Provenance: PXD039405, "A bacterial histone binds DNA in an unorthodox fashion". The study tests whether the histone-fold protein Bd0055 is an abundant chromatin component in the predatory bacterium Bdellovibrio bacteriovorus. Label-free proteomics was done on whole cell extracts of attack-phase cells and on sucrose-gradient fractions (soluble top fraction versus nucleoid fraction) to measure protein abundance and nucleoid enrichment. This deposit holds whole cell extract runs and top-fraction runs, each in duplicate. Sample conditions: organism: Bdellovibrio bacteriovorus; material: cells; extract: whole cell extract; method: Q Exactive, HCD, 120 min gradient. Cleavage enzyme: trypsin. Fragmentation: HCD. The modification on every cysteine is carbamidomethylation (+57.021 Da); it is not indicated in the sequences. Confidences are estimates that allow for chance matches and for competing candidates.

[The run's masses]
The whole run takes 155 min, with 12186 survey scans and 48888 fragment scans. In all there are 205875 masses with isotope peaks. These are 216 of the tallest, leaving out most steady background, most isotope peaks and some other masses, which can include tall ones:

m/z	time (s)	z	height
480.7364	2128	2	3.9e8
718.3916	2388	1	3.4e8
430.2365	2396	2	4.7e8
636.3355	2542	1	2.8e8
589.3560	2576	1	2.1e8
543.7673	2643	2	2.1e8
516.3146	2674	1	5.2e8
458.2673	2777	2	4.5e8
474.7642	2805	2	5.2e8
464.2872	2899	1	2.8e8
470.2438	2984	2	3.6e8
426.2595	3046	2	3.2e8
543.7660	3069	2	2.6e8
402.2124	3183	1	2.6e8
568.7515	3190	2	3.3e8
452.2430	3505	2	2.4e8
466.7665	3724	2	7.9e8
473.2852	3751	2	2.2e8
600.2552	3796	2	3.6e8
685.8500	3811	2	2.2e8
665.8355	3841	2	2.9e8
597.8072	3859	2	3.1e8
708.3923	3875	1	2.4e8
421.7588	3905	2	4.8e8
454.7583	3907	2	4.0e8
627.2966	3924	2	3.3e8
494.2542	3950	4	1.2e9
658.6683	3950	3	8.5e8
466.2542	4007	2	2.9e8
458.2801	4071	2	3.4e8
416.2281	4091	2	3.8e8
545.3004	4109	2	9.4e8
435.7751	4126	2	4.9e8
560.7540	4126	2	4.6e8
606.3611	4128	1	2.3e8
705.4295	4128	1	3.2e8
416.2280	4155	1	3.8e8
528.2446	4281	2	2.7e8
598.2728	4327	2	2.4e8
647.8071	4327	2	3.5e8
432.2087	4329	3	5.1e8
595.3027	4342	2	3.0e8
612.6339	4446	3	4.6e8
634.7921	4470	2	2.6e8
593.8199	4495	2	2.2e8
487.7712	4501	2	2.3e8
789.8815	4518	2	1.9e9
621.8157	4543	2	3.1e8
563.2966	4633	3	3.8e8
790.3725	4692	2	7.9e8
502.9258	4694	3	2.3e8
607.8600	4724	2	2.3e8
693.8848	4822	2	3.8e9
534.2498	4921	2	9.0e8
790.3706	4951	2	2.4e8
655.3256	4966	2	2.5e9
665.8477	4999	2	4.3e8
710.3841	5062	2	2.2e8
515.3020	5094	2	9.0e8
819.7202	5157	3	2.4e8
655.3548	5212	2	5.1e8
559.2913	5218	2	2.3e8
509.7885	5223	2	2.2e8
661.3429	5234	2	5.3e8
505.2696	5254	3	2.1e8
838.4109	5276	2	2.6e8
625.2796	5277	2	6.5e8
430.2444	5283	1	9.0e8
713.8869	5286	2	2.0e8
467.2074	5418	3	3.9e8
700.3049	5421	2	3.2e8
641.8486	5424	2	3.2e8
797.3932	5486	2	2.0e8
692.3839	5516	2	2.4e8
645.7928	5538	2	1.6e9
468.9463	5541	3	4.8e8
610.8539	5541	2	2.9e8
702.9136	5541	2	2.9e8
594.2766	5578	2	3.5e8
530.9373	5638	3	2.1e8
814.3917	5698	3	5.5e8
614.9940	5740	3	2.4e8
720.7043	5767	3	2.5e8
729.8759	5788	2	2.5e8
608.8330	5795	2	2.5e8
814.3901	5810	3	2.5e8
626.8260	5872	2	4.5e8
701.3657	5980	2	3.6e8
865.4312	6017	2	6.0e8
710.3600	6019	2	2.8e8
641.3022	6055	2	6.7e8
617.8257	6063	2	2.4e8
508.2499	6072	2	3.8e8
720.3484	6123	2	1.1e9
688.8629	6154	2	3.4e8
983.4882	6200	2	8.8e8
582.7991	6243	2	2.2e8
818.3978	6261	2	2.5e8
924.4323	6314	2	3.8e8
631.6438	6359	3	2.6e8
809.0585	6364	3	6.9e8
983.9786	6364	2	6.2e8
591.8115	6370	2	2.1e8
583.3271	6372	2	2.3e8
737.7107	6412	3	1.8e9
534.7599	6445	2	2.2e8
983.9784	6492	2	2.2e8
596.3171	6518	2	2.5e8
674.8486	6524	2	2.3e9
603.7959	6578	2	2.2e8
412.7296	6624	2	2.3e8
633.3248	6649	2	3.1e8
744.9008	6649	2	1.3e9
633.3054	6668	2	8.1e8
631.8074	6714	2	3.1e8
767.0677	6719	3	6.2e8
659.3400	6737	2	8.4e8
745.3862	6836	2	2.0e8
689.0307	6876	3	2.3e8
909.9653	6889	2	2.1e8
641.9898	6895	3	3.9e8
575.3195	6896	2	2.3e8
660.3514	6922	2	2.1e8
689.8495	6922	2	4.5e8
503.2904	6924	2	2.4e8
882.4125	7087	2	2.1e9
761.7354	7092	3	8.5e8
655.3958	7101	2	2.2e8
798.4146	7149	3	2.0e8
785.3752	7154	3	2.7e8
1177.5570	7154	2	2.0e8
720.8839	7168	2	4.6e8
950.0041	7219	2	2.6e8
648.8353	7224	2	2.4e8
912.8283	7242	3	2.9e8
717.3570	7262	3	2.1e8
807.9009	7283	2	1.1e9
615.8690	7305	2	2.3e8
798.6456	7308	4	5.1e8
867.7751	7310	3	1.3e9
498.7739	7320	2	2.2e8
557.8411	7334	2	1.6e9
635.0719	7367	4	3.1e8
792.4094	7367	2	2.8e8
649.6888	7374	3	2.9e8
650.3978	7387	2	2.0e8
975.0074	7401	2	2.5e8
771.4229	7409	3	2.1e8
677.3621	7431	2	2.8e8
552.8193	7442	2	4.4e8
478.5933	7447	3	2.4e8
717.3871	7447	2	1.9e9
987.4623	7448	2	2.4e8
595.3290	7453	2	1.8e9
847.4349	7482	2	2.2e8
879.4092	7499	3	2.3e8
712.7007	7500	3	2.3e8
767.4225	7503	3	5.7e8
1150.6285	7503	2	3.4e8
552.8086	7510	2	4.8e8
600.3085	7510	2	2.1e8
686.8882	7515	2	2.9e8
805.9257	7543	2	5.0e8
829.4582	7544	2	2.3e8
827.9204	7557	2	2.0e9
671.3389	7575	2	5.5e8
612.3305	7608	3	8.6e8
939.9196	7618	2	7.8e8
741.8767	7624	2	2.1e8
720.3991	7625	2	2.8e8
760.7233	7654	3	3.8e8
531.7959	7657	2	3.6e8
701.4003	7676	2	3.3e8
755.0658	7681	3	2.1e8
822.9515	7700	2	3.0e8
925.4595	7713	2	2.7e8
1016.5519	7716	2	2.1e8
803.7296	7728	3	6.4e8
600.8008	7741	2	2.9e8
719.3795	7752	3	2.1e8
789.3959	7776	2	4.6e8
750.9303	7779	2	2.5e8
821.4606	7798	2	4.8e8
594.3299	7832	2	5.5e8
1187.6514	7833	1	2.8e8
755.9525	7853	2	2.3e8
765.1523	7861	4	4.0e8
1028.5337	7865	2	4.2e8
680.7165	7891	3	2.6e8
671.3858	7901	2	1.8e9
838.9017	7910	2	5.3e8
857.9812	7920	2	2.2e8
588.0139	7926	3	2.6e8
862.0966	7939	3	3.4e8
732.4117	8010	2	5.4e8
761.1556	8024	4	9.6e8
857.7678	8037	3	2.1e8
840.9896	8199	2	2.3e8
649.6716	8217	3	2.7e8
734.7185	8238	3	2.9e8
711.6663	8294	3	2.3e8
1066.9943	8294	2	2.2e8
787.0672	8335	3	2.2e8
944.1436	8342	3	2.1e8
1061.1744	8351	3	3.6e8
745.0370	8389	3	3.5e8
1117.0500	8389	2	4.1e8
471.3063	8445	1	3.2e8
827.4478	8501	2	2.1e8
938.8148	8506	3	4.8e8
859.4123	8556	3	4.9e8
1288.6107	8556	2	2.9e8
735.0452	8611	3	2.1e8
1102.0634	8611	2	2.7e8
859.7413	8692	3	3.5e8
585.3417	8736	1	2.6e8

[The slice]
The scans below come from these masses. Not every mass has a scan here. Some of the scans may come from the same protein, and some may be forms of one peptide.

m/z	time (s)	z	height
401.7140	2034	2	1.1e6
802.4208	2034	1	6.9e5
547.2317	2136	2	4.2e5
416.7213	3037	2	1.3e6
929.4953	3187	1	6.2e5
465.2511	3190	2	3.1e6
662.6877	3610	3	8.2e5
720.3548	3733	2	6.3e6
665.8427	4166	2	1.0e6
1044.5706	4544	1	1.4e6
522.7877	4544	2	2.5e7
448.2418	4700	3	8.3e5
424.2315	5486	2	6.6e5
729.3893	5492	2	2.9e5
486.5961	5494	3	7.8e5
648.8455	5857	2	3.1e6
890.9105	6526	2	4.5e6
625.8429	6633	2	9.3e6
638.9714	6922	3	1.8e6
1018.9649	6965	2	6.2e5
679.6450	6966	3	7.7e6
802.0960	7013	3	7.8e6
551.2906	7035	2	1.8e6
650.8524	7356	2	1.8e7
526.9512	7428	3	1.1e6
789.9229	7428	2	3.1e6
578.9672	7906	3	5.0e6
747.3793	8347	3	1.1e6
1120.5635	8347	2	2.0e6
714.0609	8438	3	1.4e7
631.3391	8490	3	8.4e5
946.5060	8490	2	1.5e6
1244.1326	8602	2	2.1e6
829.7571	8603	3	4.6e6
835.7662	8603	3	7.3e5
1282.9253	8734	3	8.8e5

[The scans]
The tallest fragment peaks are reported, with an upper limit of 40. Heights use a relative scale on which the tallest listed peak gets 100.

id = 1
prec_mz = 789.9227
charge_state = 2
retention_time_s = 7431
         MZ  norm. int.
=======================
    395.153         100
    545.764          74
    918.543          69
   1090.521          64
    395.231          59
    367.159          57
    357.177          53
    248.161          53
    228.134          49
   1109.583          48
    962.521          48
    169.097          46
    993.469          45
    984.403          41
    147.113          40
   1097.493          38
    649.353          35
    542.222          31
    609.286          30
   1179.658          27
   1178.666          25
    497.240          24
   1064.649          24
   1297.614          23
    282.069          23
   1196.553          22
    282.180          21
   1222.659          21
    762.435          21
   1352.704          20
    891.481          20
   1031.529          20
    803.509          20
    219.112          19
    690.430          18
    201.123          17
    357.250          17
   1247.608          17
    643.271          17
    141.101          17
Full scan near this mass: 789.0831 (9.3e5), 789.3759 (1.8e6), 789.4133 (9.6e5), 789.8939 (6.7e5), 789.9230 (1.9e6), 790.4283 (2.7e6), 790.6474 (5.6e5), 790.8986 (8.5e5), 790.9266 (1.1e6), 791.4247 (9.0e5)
Assigned peaks: 147.11 y1+ +K; 649.35 y6+; 762.44 y7+ +I; 891.48 y8+ +E; 962.52 y9+ +A; 1109.58 y10+ +F; 1222.66 y11+ +L; 228.13 b2+ +VQ; 357.18 b3+ +E
Candidate: VQELFAEISSLQSK
Est. probability: 99%
Likely co-fragmented peptide: VLVLHGAIDPYVPPAEVDGFMK [z=3] - 690.43 b7+; 803.51 b8+; 918.54 b9+; 993.47 y9+; 1090.52 y10+

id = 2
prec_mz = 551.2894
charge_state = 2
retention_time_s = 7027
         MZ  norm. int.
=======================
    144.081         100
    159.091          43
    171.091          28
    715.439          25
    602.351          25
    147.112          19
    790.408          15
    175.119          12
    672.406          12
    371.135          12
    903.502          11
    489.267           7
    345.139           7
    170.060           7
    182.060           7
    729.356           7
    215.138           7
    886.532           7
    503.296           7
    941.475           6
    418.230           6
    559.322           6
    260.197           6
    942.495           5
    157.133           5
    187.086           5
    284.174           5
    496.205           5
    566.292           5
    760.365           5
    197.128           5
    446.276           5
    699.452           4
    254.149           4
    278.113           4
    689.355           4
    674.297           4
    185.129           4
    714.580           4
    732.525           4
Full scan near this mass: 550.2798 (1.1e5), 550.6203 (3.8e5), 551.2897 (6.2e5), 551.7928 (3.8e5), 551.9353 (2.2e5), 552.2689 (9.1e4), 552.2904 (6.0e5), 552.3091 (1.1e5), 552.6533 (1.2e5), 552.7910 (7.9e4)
Assigned peaks: none
Candidate: none found

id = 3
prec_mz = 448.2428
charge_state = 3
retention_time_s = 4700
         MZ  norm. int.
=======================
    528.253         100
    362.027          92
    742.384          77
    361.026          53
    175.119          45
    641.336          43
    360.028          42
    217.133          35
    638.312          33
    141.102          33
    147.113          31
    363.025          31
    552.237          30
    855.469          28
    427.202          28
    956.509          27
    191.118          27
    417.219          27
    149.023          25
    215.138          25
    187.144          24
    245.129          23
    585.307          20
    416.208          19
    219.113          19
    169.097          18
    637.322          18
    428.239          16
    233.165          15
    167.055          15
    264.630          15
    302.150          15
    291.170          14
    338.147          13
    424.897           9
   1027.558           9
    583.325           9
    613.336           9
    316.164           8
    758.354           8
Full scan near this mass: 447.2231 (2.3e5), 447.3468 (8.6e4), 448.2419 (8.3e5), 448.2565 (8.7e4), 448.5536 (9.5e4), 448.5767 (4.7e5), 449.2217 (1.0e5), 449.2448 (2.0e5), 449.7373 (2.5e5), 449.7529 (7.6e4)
Assigned peaks: 175.12 y1+ +R; 427.20 y3+ +HD; 528.25 y4+ +T; 264.63 y4++; 641.34 y5+ +I; 742.38 y6+ +T; 855.47 y7+ +L; 428.24 y7++; 956.51 y8+ +T; 1027.56 y9+ +A; 169.10 b2+ +AP; 316.16 b3+ +F; 583.33 b6-H2O+; 141.10 a2+; 187.14 int. TL-CO; 191.12 int. FA-CO; 215.14 int. TL; 217.13 int. PF-CO; 219.11 int. FA; 245.13 int. PF
Candidate: APFATLTITHDR
Est. probability: 99%

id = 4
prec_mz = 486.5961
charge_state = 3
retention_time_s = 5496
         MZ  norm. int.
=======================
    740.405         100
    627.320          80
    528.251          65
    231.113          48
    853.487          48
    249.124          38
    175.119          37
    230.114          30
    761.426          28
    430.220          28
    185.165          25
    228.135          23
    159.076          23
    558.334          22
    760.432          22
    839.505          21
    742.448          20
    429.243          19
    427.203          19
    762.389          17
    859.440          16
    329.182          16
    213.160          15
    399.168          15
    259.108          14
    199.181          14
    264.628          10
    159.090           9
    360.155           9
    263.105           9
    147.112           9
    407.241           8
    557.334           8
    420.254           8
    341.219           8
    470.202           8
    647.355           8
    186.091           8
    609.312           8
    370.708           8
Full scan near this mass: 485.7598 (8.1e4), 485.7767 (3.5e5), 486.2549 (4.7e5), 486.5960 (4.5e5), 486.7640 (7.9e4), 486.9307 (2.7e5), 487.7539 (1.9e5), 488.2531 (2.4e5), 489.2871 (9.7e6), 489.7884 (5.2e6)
Assigned peaks: 175.12 y1+ +R; 427.20 y3+ +HD; 528.25 y4+ +T; 264.63 y4++; 627.32 y5+ +V; 740.41 y6+ +L; 370.71 y6++; 853.49 y7+ +I; 609.31 y5-H2O+; 259.11 b2-H2O+; 360.16 b3-H2O+; 249.12 a2+; 159.08 int. TG; 185.17 int. VI-CO; 213.16 int. VI; 228.14 int. GAV; 230.11 int. TGA; 329.18 int. TGAV; 341.22 int. GAVI
Candidate: EFTGAVILVTHDR
Est. probability: 99%

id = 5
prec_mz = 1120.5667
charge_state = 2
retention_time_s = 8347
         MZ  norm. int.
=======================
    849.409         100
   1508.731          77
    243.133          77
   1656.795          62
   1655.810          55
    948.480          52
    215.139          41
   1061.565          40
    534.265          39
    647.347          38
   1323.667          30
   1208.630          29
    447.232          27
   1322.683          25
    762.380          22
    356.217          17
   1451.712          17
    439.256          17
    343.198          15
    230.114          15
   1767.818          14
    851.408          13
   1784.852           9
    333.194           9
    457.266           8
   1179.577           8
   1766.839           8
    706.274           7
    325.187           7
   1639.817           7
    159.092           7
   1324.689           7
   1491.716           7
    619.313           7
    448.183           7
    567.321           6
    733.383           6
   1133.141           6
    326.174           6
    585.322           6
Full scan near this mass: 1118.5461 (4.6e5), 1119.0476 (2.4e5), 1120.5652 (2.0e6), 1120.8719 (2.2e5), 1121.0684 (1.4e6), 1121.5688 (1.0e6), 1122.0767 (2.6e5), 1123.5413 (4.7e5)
Assigned peaks: 333.19 y2+ +WK; 447.23 y4+ +GG; 534.27 y5+ +S; 647.35 y6+ +L; 762.38 y7+ +D; 849.41 y8+ +S; 948.48 y9+ +V; 1061.57 y10+ +L; 1208.63 y11+ +F; 1322.68 y12+ +N; 1451.71 y13+ +E; 1508.73 y14+ +G; 1655.81 y15+ +F; 243.13 b2+ +LE; 356.22 b3+ +L; 457.27 b4+ +T; 585.32 b5+ +Q; 1179.58 b10+; 1491.72 y14-NH3+; 1766.84 y16-NH3+; 439.26 b4-H2O+; 567.32 b5-H2O+; 215.14 a2+; 230.11 int. TQ; 325.19 int. LTQ-H2O; 343.20 int. LTQ; 448.18 int. FGEN; 159.09 immonium W
Candidate: LELTQFGENFLVSDLSGGWK
Est. probability: 99%

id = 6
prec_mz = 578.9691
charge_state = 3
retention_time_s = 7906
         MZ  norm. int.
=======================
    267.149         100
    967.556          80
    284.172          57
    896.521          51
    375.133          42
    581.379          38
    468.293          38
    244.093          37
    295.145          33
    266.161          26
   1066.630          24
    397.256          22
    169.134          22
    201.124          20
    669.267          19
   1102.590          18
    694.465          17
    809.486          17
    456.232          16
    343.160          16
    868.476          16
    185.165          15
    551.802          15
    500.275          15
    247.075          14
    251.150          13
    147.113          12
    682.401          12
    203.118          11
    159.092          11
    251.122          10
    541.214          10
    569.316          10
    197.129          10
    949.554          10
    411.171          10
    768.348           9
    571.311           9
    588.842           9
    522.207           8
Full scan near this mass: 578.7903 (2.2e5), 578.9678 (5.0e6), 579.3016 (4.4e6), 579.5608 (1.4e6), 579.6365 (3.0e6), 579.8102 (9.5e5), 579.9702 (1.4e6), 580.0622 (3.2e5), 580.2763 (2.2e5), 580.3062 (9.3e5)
Assigned peaks: 147.11 y1+ +K; 284.17 y2+ +H; 397.26 y3+ +L; 468.29 y4+ +A; 581.38 y5+ +L; 694.47 y6+ +I; 809.49 y7+ +D; 896.52 y8+ +S; 967.56 y9+ +A; 1066.63 y10+ +V; 295.15 b2+ +FF; 541.21 b4+ +MD; 669.27 b5+ +Q; 768.35 b6+ +V; 266.16 y2-H2O+; 949.55 y9-H2O+; 588.84 y11-H2O++; 267.15 a2+; 244.09 int. DQ; 247.08 int. MD; 251.15 int. LH; 343.16 int. DQV; 375.13 int. MDQ
Candidate: FFMDQVASDILALHK
Est. probability: 99%

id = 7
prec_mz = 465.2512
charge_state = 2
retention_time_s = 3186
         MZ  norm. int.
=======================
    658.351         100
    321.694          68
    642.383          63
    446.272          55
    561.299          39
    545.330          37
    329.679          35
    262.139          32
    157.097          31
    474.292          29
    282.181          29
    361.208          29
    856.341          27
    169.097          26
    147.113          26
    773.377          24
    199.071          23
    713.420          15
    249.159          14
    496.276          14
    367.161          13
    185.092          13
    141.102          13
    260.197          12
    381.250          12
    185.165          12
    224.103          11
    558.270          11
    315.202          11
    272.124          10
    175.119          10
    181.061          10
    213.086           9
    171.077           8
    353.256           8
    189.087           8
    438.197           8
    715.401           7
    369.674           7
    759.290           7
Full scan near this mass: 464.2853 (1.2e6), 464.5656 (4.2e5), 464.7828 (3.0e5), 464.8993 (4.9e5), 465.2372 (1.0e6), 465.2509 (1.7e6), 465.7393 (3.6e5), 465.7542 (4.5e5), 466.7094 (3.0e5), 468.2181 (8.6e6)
Assigned peaks: 147.11 y1+ +K; 262.14 y2+ +D; 361.21 y3+ +V; 474.29 y4+ +L; 545.33 y5+ +A; 642.38 y6+ +P; 321.69 y6++; 713.42 y7+ +A; 199.07 b2-H2O+; 367.16 b4-H2O+; 438.20 b5-H2O+; 189.09 a2+; 282.18 int. PAL; 381.25 int. PALV; 496.28 int. PALVD
Candidate: ESAPALVDK
Est. probability: 99%
Likely co-fragmented peptide: GVDPDGTLR [z=2] - 157.10 b2+; 175.12 y1+; 272.12 b3+; 446.27 y4+; 561.30 y5+; 658.35 y6+; 773.38 y7+

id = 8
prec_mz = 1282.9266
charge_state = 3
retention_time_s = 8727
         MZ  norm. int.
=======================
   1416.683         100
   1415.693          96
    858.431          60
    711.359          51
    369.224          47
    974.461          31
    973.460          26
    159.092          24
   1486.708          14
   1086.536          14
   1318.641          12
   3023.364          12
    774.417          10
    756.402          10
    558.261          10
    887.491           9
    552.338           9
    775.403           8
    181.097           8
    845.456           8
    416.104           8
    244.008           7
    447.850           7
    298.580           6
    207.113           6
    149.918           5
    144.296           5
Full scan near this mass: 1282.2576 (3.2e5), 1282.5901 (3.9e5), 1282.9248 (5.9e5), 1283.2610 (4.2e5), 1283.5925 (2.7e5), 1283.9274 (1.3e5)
Assigned peaks: 369.22 y3+ +PPR; 711.36 y6+ +PMN; 858.43 y7+ +F; 973.46 y8+ +D; 1086.54 y9+ +I; 1318.64 y11+ +TM; 1415.69 y12+ +P; 1486.71 y13+ +A; 774.42 b7+; 887.49 b8+ +I; 756.40 b7-H2O+; 207.11 a2+; 552.34 int. PDLII; 558.26 int. PTMID; 159.09 immonium W; 974.46 y8+ M+1
Candidate: SFTPDLIISNNDFSEAYEEWAPTMIDFPMNPPR as its M+2 isotope
Est. probability: 85%

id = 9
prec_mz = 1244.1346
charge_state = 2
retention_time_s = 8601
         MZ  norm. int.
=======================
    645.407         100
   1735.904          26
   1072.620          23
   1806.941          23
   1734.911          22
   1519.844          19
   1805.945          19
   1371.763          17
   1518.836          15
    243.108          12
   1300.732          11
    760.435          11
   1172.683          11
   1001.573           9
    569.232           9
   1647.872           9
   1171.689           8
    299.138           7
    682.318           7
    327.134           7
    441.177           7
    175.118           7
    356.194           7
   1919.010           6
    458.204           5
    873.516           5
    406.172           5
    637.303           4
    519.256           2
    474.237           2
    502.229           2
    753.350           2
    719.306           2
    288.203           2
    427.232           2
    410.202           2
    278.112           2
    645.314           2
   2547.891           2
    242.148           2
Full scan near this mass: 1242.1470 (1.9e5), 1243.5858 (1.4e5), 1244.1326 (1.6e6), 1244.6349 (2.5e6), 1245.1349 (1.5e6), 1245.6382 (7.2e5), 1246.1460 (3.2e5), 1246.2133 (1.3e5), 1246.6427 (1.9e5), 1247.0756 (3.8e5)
Assigned peaks: 175.12 y1+ +R; 288.20 y2+ +L; 645.41 y5+ +PFL; 760.44 y6+ +D; 873.52 y7+ +I; 1001.57 y8+ +Q; 1072.62 y9+ +A; 1171.69 y10+ +V; 1300.73 y11+ +E; 1371.76 y12+ +A; 1518.84 y13+ +F; 1647.87 y14+ +E; 1734.91 y15+ +S; 1805.95 y16+ +A; 1919.01 y17+ +L; 327.13 b2+ +YY; 441.18 b3+ +N; 569.23 b4+ +Q; 682.32 b5+ +L; 753.35 b6+ +A; 299.14 a2+; 242.15 int. QL; 243.11 int. NQ; 278.11 int. YN; 356.19 int. NQL; 406.17 int. YNQ; 427.23 int. NQLA; 519.26 int. YNQL; 1172.68 y10+ M+1; 1519.84 y13+ M+1; 1735.90 y15+ M+1; 1806.94 y16+ M+1
Candidate: YYNQLASEFAEVAQIDPFLLR
Est. probability: 99%

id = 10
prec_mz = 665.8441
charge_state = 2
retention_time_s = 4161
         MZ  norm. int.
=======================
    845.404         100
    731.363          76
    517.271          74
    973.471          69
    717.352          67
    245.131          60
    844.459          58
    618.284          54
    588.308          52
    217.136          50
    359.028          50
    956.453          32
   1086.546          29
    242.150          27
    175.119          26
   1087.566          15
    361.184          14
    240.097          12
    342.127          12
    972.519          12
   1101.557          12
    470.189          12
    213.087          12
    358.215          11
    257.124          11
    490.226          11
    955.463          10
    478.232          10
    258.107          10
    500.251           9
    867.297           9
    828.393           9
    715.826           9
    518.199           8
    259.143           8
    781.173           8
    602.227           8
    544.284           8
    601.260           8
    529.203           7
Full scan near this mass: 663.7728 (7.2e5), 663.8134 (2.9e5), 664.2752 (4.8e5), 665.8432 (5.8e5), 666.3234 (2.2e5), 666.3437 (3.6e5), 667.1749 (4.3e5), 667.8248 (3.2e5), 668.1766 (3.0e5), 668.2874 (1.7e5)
Assigned peaks: 175.12 y1+ +R; 517.27 y5+; 588.31 y6+ +A; 717.35 y7+ +E; 845.40 y8+ +Q; 973.47 y9+ +Q; 1086.55 y10+ +L; 245.13 b2+ +ML; 358.22 b3+ +L; 955.46 y9-H2O+; 478.23 y9-H2O++; 217.14 a2+; 240.10 int. QE-H2O; 242.15 int. LQ; 257.12 int. QQ; 258.11 int. QE
Candidate: MLLQQEAPTSGR
Est. probability: 99%

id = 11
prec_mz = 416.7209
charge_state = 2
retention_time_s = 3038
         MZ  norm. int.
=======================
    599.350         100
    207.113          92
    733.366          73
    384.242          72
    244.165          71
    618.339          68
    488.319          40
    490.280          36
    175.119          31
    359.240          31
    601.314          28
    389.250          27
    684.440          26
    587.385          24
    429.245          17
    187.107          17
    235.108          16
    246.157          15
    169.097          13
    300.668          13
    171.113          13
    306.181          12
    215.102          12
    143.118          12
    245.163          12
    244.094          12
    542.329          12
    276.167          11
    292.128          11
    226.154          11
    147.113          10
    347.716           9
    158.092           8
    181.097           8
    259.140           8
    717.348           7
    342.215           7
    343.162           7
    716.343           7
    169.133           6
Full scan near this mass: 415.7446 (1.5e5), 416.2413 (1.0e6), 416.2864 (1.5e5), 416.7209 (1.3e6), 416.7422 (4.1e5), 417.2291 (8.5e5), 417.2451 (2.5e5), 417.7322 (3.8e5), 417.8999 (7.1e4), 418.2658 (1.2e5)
Assigned peaks: 175.12 y1+ +R; 246.16 y2+ +A; 359.24 y3+ +L; 490.28 y4+ +M; 618.34 y5+ +Q; 733.37 y6+ +D; 215.10 b2+ +VD; 343.16 b3+ +Q; 158.09 y1-NH3+; 342.22 y3-NH3+; 601.31 y5-NH3+; 716.34 y6-NH3+; 187.11 a2+
Candidate: VDQMLAR
Est. probability: 99%
Likely co-fragmented peptide: AYGLGQPK [z=2] - 147.11 y1+; 235.11 b2+; 244.17 y2+; 292.13 b3+; 429.25 y4+; 542.33 y5+; 599.35 y6+

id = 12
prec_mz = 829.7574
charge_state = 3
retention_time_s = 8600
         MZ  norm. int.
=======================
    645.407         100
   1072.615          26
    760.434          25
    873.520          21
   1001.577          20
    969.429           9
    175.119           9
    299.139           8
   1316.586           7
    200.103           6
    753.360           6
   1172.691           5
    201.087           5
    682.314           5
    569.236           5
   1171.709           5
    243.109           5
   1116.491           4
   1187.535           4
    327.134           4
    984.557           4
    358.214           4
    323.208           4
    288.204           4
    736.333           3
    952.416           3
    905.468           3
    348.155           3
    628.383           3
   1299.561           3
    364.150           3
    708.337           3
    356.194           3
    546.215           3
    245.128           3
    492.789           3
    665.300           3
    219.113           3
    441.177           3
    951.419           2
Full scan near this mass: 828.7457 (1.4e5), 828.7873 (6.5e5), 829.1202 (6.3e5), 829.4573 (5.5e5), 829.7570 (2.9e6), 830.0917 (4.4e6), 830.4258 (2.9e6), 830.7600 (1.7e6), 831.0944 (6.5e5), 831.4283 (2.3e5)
The same neutral mass as scan 9, at another charge and at about the same time. Recurring here: that scan's b6+, y1+, y2+, y5+, y6+, y7+, y8+ and y9+.
Assigned peaks: 175.12 y1+ +R; 288.20 y2+ +L; 645.41 y5+ +PFL; 323.21 y5++; 760.43 y6+ +D; 873.52 y7+ +I; 1001.58 y8+ +Q; 1072.62 y9+ +A; 327.13 b2+ +YY; 441.18 b3+ +N; 569.24 b4+ +Q; 682.31 b5+ +L; 753.36 b6+ +A; 969.43 b8+ +SE; 1116.49 b9+ +F; 1187.54 b10+ +A; 1316.59 b11+ +E; 628.38 y5-NH3+; 984.56 y8-NH3+; 736.33 b6-NH3+; 951.42 b8-H2O+; 1299.56 b11-NH3+; 299.14 a2+; 200.10 int. AQ; 201.09 int. AE; 219.11 int. FA; 243.11 int. NQ; 245.13 int. PF; 348.16 int. EFA; 356.19 int. NQL; 358.21 int. PFL; 364.15 int. SEF
Candidate: YYNQLASEFAEVAQIDPFLLR
Est. probability: 99%

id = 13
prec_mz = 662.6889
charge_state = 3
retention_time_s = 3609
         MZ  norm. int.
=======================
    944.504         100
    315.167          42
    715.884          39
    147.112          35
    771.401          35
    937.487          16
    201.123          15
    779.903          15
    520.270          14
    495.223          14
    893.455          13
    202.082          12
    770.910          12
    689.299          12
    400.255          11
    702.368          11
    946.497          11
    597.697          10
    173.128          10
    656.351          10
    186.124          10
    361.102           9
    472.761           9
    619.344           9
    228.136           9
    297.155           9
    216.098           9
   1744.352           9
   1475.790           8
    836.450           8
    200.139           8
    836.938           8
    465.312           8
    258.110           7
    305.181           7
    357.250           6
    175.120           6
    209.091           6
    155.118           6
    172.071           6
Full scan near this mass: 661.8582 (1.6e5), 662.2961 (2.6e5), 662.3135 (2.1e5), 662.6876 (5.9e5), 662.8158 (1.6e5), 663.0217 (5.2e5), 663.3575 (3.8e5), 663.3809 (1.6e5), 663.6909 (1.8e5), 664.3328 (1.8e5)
Assigned peaks: 147.11 y1+ +K; 305.18 y3+ +AS; 520.27 y5+ +SQ; 619.34 y6+ +V; 944.50 y9+ +PEV; 472.76 y9++; 715.88 y14++; 779.90 y15++ +Q; 836.45 y16++ +L; 893.46 y17++ +N; 201.12 b2+ +LS; 315.17 b3+ +N; 656.35 y13-H2O++; 770.91 y15-H2O++; 771.40 y15-NH3++; 297.16 b3-H2O+; 173.13 a2+; 186.12 int. GK; 200.14 int. NL-CO; 202.08 int. SN; 216.10 int. SQ; 228.14 int. NL; 258.11 int. EAG
Candidate: LSNLQTEAGKPEVVSQASK
Est. probability: 99%

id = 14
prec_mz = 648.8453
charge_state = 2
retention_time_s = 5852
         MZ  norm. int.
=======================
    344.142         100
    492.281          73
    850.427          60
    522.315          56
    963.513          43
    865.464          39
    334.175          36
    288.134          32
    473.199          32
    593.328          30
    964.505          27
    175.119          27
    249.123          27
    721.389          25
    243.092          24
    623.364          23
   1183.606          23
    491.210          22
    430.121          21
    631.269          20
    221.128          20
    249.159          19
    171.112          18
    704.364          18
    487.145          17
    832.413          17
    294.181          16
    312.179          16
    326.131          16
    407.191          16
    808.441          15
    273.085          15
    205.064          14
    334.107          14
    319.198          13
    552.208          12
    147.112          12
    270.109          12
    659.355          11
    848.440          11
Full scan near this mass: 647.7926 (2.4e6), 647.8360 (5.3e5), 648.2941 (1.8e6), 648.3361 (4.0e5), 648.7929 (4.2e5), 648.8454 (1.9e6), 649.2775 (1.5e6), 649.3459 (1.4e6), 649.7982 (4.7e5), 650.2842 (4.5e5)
Assigned peaks: 147.11 y1+ +K; 294.18 y2+ +F; 492.28 y4+ +PT; 593.33 y5+ +T; 721.39 y6+ +Q; 850.43 y7+ +E; 963.51 y8+ +L; 1183.61 y10+ +GY; 171.11 b2+ +LG; 334.18 b3+ +Y; 704.36 b6+ +LEQ; 832.41 y7-H2O+
Candidate: LGYLEQTPTFK
Est. probability: 99%

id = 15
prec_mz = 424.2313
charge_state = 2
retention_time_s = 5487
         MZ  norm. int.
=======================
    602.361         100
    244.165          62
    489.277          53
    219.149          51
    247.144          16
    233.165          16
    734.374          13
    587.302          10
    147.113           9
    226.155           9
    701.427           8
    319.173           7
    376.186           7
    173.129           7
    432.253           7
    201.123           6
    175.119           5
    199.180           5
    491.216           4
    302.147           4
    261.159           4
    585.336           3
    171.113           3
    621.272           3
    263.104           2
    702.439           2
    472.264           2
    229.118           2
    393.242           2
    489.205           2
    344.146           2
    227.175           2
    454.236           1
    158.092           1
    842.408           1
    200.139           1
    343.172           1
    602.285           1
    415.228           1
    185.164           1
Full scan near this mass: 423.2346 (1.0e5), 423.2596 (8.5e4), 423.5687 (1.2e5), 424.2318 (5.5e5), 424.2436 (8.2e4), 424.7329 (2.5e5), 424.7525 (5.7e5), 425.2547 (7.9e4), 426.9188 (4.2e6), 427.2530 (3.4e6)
Assigned peaks: 147.11 y1+ +K; 244.17 y2+ +P; 587.30 y5+ +DLD; 734.37 y6+ +F; 261.16 b2+ +IF; 376.19 b3+ +D; 226.16 y2-H2O+; 233.17 a2+; 415.23 precursor-H2O++; 201.12 int. DL-CO; 229.12 int. DL; 263.10 int. FD; 344.15 int. DLD; 491.22 int. FDLD
Candidate: IFDLDPK
Est. probability: 99%

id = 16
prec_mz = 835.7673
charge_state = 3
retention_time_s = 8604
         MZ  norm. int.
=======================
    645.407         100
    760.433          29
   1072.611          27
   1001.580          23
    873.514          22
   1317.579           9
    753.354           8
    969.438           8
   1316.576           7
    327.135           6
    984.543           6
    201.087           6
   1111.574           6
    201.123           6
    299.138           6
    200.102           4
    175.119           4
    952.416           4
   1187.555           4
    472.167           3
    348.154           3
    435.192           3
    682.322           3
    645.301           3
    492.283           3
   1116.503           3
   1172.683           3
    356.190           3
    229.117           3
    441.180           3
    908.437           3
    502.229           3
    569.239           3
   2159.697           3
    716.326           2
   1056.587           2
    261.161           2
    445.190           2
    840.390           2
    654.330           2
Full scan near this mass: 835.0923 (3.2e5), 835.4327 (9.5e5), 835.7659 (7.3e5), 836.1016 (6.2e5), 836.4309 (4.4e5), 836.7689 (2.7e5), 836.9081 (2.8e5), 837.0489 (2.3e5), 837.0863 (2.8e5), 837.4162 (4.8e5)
Assigned peaks: 175.12 y1+ +R; 645.41 y5+; 760.43 y6+ +D; 873.51 y7+ +I; 327.14 b2+ +YY; 441.18 b3+ +N; 299.14 a2+; 201.12 int. ID-CO; 229.12 int. ID; 261.16 int. FL; 348.15 int. EFA
Candidate: YYNELADEFAAITKIDPFLLR as its M+3 isotope
Est. probability: 55%
Alternative assignments: YYN[Deamidated]ELADEFAAITKIDPFLLR as its M+2 isotope (35%)

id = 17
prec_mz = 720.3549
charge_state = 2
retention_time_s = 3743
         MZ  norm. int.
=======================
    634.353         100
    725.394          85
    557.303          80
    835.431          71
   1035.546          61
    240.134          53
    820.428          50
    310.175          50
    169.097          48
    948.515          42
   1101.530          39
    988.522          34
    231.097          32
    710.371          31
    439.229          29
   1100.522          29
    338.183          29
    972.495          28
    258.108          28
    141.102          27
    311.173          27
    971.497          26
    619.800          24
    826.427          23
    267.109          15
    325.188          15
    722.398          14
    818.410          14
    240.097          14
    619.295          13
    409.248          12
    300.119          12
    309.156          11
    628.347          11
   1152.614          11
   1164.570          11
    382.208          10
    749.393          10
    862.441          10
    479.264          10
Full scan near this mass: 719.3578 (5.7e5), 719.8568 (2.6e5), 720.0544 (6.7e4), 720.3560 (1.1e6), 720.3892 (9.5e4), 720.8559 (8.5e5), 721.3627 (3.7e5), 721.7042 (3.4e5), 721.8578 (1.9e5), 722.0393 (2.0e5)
Assigned peaks: 310.18 y2+ +YK; 409.25 y3+ +V; 634.35 y6+ +PGA; 835.43 y8+ +NS; 948.52 y9+ +L; 1035.55 y10+ +S; 818.41 y8-NH3+; 258.11 b3-H2O+; 325.19 int. PGAV
Candidate: SSTESLNSPGAVYK
Est. probability: 99%

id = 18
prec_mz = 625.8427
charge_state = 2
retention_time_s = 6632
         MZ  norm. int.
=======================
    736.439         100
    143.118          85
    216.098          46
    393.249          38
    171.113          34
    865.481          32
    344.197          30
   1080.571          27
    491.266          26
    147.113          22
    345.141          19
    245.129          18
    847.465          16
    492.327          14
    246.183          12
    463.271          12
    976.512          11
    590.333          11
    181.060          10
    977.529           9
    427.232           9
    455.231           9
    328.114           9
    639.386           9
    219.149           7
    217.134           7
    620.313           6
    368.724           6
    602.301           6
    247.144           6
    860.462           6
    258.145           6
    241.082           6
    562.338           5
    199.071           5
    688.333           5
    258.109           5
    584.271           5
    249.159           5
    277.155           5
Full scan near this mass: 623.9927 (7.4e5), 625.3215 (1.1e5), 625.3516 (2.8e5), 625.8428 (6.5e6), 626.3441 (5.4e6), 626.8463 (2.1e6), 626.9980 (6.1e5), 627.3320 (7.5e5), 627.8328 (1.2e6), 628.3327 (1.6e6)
Assigned peaks: 147.11 y1+ +K; 246.18 y2+ +V; 393.25 y3+ +F; 639.39 y5+ +FV; 736.44 y6+ +P; 368.72 y6++; 865.48 y7+ +E; 1080.57 y9+ +SQ; 171.11 b2+ +GI; 258.15 b3+ +S; 847.47 y7-H2O+; 976.51 y8-NH3+; 143.12 a2+; 216.10 int. SQ; 217.13 int. PF-CO; 219.15 int. FV-CO; 245.13 int. PF; 247.14 int. FV; 258.11 int. QE; 344.20 int. PFV; 345.14 int. SQE; 491.27 int. PFVF; 590.33 int. PFVFV
Candidate: GISQEPFVFVK
Est. probability: 99%

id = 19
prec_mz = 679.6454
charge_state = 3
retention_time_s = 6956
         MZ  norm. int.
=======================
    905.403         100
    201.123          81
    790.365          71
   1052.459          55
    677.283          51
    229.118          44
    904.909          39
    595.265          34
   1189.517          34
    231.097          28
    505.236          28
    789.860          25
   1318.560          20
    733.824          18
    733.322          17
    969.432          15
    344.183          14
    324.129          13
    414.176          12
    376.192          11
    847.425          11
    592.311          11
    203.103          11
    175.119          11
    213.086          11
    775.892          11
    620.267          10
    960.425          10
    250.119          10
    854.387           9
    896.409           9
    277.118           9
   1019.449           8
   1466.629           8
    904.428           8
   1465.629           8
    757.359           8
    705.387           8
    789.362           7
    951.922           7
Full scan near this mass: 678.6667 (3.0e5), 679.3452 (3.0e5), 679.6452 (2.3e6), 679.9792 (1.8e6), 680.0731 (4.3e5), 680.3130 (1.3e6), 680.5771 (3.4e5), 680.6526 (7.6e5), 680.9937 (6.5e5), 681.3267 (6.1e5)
Assigned peaks: 175.12 y1+ +R; 376.19 y3+ +NS; 505.24 y4+ +E; 620.27 y5+ +D; 677.28 y6+ +G; 790.37 y7+ +I; 905.40 y8+ +D; 1052.46 y9+ +F; 1189.52 y10+ +H; 595.27 y10++; 1318.56 y11+ +E; 1465.63 y12+ +F; 733.32 y12++; 789.86 y13++ +L; 854.39 y14++ +E; 904.91 y15++ +T; 969.43 y16++ +E; 229.12 b2+ +VE; 896.41 y15-NH3++; 960.43 y16-H2O++; 201.12 a2+; 203.10 int. ET-CO; 213.09 int. ET-H2O; 231.10 int. ET; 277.12 int. FE; 344.18 int. TEL; 414.18 int. FEH; 733.82 y12++ M+1; 1466.63 y12+ M+1
Candidate: VETELFEHFDIGDENSR
Est. probability: 99%

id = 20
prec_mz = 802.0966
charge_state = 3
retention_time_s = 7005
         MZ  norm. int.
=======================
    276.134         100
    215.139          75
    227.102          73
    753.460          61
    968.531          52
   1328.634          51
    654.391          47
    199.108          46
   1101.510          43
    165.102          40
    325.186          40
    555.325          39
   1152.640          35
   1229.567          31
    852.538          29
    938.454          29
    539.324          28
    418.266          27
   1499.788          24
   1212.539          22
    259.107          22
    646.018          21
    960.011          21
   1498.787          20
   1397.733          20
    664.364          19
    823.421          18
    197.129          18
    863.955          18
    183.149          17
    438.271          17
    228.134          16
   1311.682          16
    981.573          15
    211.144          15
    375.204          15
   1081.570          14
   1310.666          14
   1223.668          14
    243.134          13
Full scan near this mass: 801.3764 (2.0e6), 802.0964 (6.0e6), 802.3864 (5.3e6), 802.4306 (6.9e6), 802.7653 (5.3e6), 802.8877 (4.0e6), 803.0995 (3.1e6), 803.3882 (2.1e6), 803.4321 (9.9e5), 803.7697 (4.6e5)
Assigned peaks: 418.27 y4+; 555.33 y5+ +H; 654.39 y6+ +V; 753.46 y7+ +V; 852.54 y8+ +V; 981.57 y9+ +E; 1152.64 y11+ +GN; 1223.67 y12+ +A; 1397.73 y14+ +SS; 1498.79 y15+ +T; 968.53 y19++; 1081.57 y21++ +PE; 243.13 b2+ +EL; 960.01 y19-NH3++; 215.14 a2+; 325.19 int. PLN; 438.27 int. PLNL; 664.36 int. PEPLNL; 1499.79 y15+ M+1
Candidate: ELPEPLNLTSSAGNEVVVHSALK
Est. probability: 99%
Likely co-fragmented peptide: FQVQYDSFELEAK [z=2] - 276.13 b2+; 375.20 b3+; 823.42 y7+; 1101.51 y9+; 1229.57 y10+; 1328.63 y11+

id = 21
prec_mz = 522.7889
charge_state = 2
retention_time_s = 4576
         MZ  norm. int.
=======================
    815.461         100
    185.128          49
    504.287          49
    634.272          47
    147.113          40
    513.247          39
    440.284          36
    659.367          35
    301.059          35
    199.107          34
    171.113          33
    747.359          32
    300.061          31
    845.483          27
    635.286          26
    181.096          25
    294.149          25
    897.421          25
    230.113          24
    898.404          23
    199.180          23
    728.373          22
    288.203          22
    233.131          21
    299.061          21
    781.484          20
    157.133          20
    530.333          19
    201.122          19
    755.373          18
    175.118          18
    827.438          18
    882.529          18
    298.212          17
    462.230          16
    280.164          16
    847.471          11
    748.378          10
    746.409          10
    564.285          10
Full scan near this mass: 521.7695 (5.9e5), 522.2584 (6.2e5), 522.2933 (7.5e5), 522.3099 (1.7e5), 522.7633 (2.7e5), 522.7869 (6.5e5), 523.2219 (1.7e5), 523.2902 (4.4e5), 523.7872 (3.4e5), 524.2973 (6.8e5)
Assigned peaks: 147.11 y1+ +K; 462.23 y5+; 634.27 y7+ +GD; 747.36 y8+ +L; 185.13 b2+ +LA; 298.21 b3+ +L; 157.13 a2+
Candidate: LALLGDNGSGK
Est. probability: 99%

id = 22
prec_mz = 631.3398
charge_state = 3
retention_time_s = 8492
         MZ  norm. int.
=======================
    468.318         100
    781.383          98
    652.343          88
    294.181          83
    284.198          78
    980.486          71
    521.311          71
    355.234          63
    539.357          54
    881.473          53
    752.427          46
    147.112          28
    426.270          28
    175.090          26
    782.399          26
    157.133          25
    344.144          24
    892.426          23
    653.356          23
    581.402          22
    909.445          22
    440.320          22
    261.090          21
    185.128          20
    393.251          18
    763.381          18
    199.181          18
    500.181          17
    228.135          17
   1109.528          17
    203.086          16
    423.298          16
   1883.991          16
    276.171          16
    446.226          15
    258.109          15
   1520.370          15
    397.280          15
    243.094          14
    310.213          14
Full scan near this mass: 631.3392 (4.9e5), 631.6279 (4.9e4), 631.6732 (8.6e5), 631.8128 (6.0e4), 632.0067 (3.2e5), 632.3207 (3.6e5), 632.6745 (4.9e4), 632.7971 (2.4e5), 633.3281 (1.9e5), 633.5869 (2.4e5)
Assigned peaks: 147.11 y1+ +K; 294.18 y2+ +F; 393.25 y3+ +V; 521.31 y5+ +GA; 652.34 y6+ +M; 781.38 y7+ +E; 909.45 y8+ +Q; 980.49 y9+ +A; 1109.53 y10+ +E; 284.20 b3+ +LGL; 397.28 b4+ +L; 468.32 b5+ +A; 581.40 b6+ +I; 276.17 y2-H2O+; 763.38 y7-H2O+; 892.43 y8-NH3+; 446.23 y8-H2O++; 440.32 a5+; 157.13 int. LA-CO; 175.09 int. AM-CO; 185.13 int. LA; 203.09 int. AM; 228.14 int. GAV; 258.11 int. QE; 261.09 int. ME; 355.23 int. GLLA
Candidate: LGLLAIAMEAQEMGAVFK
Est. probability: 99%

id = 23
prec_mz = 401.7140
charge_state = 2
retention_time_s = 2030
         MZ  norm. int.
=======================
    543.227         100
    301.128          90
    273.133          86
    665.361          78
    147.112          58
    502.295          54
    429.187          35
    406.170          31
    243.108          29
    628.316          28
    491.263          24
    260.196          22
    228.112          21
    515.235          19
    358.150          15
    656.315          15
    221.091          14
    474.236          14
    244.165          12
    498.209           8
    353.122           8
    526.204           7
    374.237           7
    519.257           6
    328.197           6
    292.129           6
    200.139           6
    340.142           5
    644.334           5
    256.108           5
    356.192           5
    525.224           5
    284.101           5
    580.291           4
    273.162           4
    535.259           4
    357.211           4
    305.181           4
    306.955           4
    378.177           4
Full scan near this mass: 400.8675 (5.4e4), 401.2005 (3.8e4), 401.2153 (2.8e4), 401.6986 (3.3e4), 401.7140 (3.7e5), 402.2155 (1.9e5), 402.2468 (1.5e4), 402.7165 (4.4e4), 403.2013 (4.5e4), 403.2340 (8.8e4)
Assigned peaks: 147.11 y1+ +K; 260.20 y2+ +I; 374.24 y3+ +N; 502.30 y5+ +GA; 665.36 y6+ +Y; 301.13 b2+ +HY; 358.15 b3+ +G; 429.19 b4+ +A; 543.23 b5+ +N; 656.32 b6+ +I; 357.21 y3-NH3+; 340.14 b3-H2O+; 525.22 b5-H2O+; 526.20 b5-NH3+; 273.13 a2+; 515.24 a5+; 628.32 a6+; 221.09 int. YG; 243.11 int. GAN; 292.13 int. YGA; 356.19 int. GANI; 406.17 int. YGAN
Candidate: HYGANIK
Est. probability: 99%

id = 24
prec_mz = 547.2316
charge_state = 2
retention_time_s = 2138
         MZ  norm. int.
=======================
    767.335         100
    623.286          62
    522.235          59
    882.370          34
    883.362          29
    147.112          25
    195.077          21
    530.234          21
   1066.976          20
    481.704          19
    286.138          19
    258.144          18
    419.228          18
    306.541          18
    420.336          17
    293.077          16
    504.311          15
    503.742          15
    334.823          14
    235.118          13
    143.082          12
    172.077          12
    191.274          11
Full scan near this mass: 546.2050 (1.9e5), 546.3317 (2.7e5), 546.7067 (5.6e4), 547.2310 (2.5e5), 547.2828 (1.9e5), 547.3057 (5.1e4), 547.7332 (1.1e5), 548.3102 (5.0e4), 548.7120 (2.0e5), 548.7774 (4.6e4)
Assigned peaks: 522.24 y4+; 623.29 y5+ +T; 767.34 y7+ +GS; 882.37 y8+ +D; 481.70 y9-NH3++; 195.08 b2-NH3+
Candidate: NPDGSTSMER
Est. probability: 90%

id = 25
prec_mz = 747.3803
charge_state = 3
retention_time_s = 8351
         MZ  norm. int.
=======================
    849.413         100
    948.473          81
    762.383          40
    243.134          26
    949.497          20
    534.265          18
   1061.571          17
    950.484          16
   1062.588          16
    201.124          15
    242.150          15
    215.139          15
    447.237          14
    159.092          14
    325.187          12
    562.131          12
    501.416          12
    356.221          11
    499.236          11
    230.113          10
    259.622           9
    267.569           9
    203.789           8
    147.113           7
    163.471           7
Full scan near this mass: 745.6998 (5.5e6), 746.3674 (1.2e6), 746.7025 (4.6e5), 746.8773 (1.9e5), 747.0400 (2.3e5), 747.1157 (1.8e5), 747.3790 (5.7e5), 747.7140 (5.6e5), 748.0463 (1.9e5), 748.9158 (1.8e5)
The same neutral mass as scan 5, in a different charge state and at about the same time. Recurring here: that scan's b2+, b3+, y4+, y5+, y7+, y8+, y9+ and y10+.
Assigned peaks: 147.11 y1+ +K; 447.24 y4+ +GGW; 534.27 y5+ +S; 762.38 y7+ +DL; 849.41 y8+ +S; 948.47 y9+ +V; 1061.57 y10+ +L; 243.13 b2+ +LE; 356.22 b3+ +L; 215.14 a2+; 201.12 int. LS; 230.11 int. TQ; 159.09 immonium W
Candidate: LELTQFGENFLVSDLSGGWK
Est. probability: 90%

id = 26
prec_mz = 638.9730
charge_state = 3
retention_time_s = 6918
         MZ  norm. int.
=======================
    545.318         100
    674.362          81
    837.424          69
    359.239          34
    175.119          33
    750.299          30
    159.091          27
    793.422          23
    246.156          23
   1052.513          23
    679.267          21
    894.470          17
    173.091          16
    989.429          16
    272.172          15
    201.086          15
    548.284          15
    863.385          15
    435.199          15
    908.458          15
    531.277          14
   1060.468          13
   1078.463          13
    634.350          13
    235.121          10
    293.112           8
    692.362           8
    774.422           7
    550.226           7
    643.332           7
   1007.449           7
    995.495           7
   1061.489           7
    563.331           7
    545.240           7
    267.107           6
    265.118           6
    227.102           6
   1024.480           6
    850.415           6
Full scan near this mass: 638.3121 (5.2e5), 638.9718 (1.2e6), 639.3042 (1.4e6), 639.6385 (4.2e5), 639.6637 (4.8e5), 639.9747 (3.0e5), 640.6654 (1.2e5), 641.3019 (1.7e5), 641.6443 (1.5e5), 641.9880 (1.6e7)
Assigned peaks: 175.12 y1+ +R; 246.16 y2+ +A; 359.24 y3+ +I; 545.32 y4+ +W; 674.36 y5+ +E; 837.42 y6+ +Y; 908.46 y7+ +A; 995.50 y8+ +S; 1052.51 y9+ +G; 201.09 b2+ +AE; 550.23 b5+ +DPH; 679.27 b6+ +E; 750.30 b7+ +A; 863.39 b8+ +I; 1007.45 b10+ +GS; 1078.46 b11+ +A; 989.43 b10-H2O+; 1060.47 b11-H2O+; 173.09 a2+; 235.12 int. PH; 265.12 int. YE-CO; 267.11 int. HE; 293.11 int. YE; 435.20 int. PHEA; 548.28 int. PHEAI; 159.09 immonium W
Candidate: AEDPHEAIGSAYEWIAR
Est. probability: 99%

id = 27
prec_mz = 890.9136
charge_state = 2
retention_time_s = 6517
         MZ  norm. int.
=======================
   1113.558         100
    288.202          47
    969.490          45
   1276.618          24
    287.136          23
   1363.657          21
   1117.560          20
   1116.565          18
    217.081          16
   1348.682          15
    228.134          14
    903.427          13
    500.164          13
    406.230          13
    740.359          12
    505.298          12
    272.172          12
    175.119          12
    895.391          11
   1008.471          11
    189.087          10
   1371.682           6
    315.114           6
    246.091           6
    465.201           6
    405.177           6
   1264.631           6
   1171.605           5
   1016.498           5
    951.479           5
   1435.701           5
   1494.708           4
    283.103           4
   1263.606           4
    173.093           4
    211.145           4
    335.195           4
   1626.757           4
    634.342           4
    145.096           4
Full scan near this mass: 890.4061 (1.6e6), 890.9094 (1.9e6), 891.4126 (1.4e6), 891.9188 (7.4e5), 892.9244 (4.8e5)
Assigned peaks: 175.12 y1+ +R; 288.20 y2+ +I; 740.36 y6+; 903.43 y7+ +Y; 1016.50 y8+ +I; 1113.56 y9+ +P; 1276.62 y10+ +Y; 1363.66 y11+ +S; 1494.71 y12+ +M; 173.09 b2+ +TA; 287.14 b3+ +N; 145.10 a2+; 211.15 int. PI; 246.09 int. NM
Candidate: TANMSYPIYSSYDIR
Est. probability: 99%

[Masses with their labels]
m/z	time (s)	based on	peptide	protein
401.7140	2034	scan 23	HYGANIK	gshA
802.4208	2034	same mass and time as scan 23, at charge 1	HYGANIK	gshA
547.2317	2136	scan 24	NPDGSTSMER	ABC transporter ATP-binding protein (Q6MP69)
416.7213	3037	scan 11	VDQMLAR	gshA
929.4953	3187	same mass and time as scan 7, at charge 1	ESAPALVDK	gshA
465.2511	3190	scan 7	ESAPALVDK	gshA
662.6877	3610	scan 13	LSNLQTEAGKPEVVSQASK	ABC transporter ATP-binding protein (Q6MP69)
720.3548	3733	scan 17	SSTESLNSPGAVYK	gshA
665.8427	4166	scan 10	MLLQQEAPTSGR	ABC transporter ATP-binding protein (Q6MP69)
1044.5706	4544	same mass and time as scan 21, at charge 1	LALLGDNGSGK	ABC transporter ATP-binding protein (Q6MP69)
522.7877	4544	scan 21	LALLGDNGSGK	ABC transporter ATP-binding protein (Q6MP69)
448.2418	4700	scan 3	APFATLTITHDR	ABC transporter ATP-binding protein (Q6MP69)
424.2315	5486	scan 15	IFDLDPK	ABC transporter ATP-binding protein (Q6MP69)
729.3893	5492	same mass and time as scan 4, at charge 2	EFTGAVILVTHDR	ABC transporter ATP-binding protein (Q6MP69)
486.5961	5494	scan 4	EFTGAVILVTHDR	ABC transporter ATP-binding protein (Q6MP69)
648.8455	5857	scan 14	LGYLEQTPTFK	ABC transporter ATP-binding protein (Q6MP69)
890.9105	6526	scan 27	TANMSYPIYSSYDIR	gshA
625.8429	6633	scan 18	GISQEPFVFVK	gshA
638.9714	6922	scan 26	AEDPHEAIGSAYEWIAR	ABC transporter ATP-binding protein (Q6MP69)
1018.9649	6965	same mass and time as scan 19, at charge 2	VETELFEHFDIGDENSR	gshA
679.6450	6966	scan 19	VETELFEHFDIGDENSR	gshA
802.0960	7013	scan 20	ELPEPLNLTSSAGNEVVVHSALK	gshA
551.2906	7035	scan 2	unassigned	-
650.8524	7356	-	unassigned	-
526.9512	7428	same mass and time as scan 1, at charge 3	VQELFAEISSLQSK	ABC transporter ATP-binding protein (Q6MP69)
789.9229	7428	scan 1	VQELFAEISSLQSK	ABC transporter ATP-binding protein (Q6MP69)
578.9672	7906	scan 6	FFMDQVASDILALHK	ABC transporter ATP-binding protein (Q6MP69)
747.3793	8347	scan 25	LELTQFGENFLVSDLSGGWK	ABC transporter ATP-binding protein (Q6MP69)
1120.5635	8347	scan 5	LELTQFGENFLVSDLSGGWK	ABC transporter ATP-binding protein (Q6MP69)
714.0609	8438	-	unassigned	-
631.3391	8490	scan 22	LGLLAIAMEAQEMGAVFK	gshA
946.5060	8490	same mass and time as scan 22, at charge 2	LGLLAIAMEAQEMGAVFK	gshA
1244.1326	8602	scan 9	YYNQLASEFAEVAQIDPFLLR	gshA
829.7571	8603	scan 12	YYNQLASEFAEVAQIDPFLLR	gshA
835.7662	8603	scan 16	YYNELADEFAAITKIDPFLLR as its M+3 isotope (uncertain)	a variant or close relative of gshA
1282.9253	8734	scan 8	SFTPDLIISNNDFSEAYEEWAPTMIDFPMNPPR as its M+2 isotope	gshA

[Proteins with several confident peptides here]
- Scans 1, 3, 4, 5, 6, 10, 13, 14, 15, 21, 24, 25 and 26: 12 peptides of ABC transporter ATP-binding protein (Bd0995, Q6MP69). These scans cover residues 68-78, 91-127, 167-178, 188-194, 318-328, 334-345, 455-492 and 552-584 of its 603 residues.
- Scans 7, 8, 9, 11, 12, 16, 17, 18, 19, 20, 22, 23 and 27: 12 peptides of Putative glutamate--cysteine ligase (gshA, Q6MH05) or of its close relatives.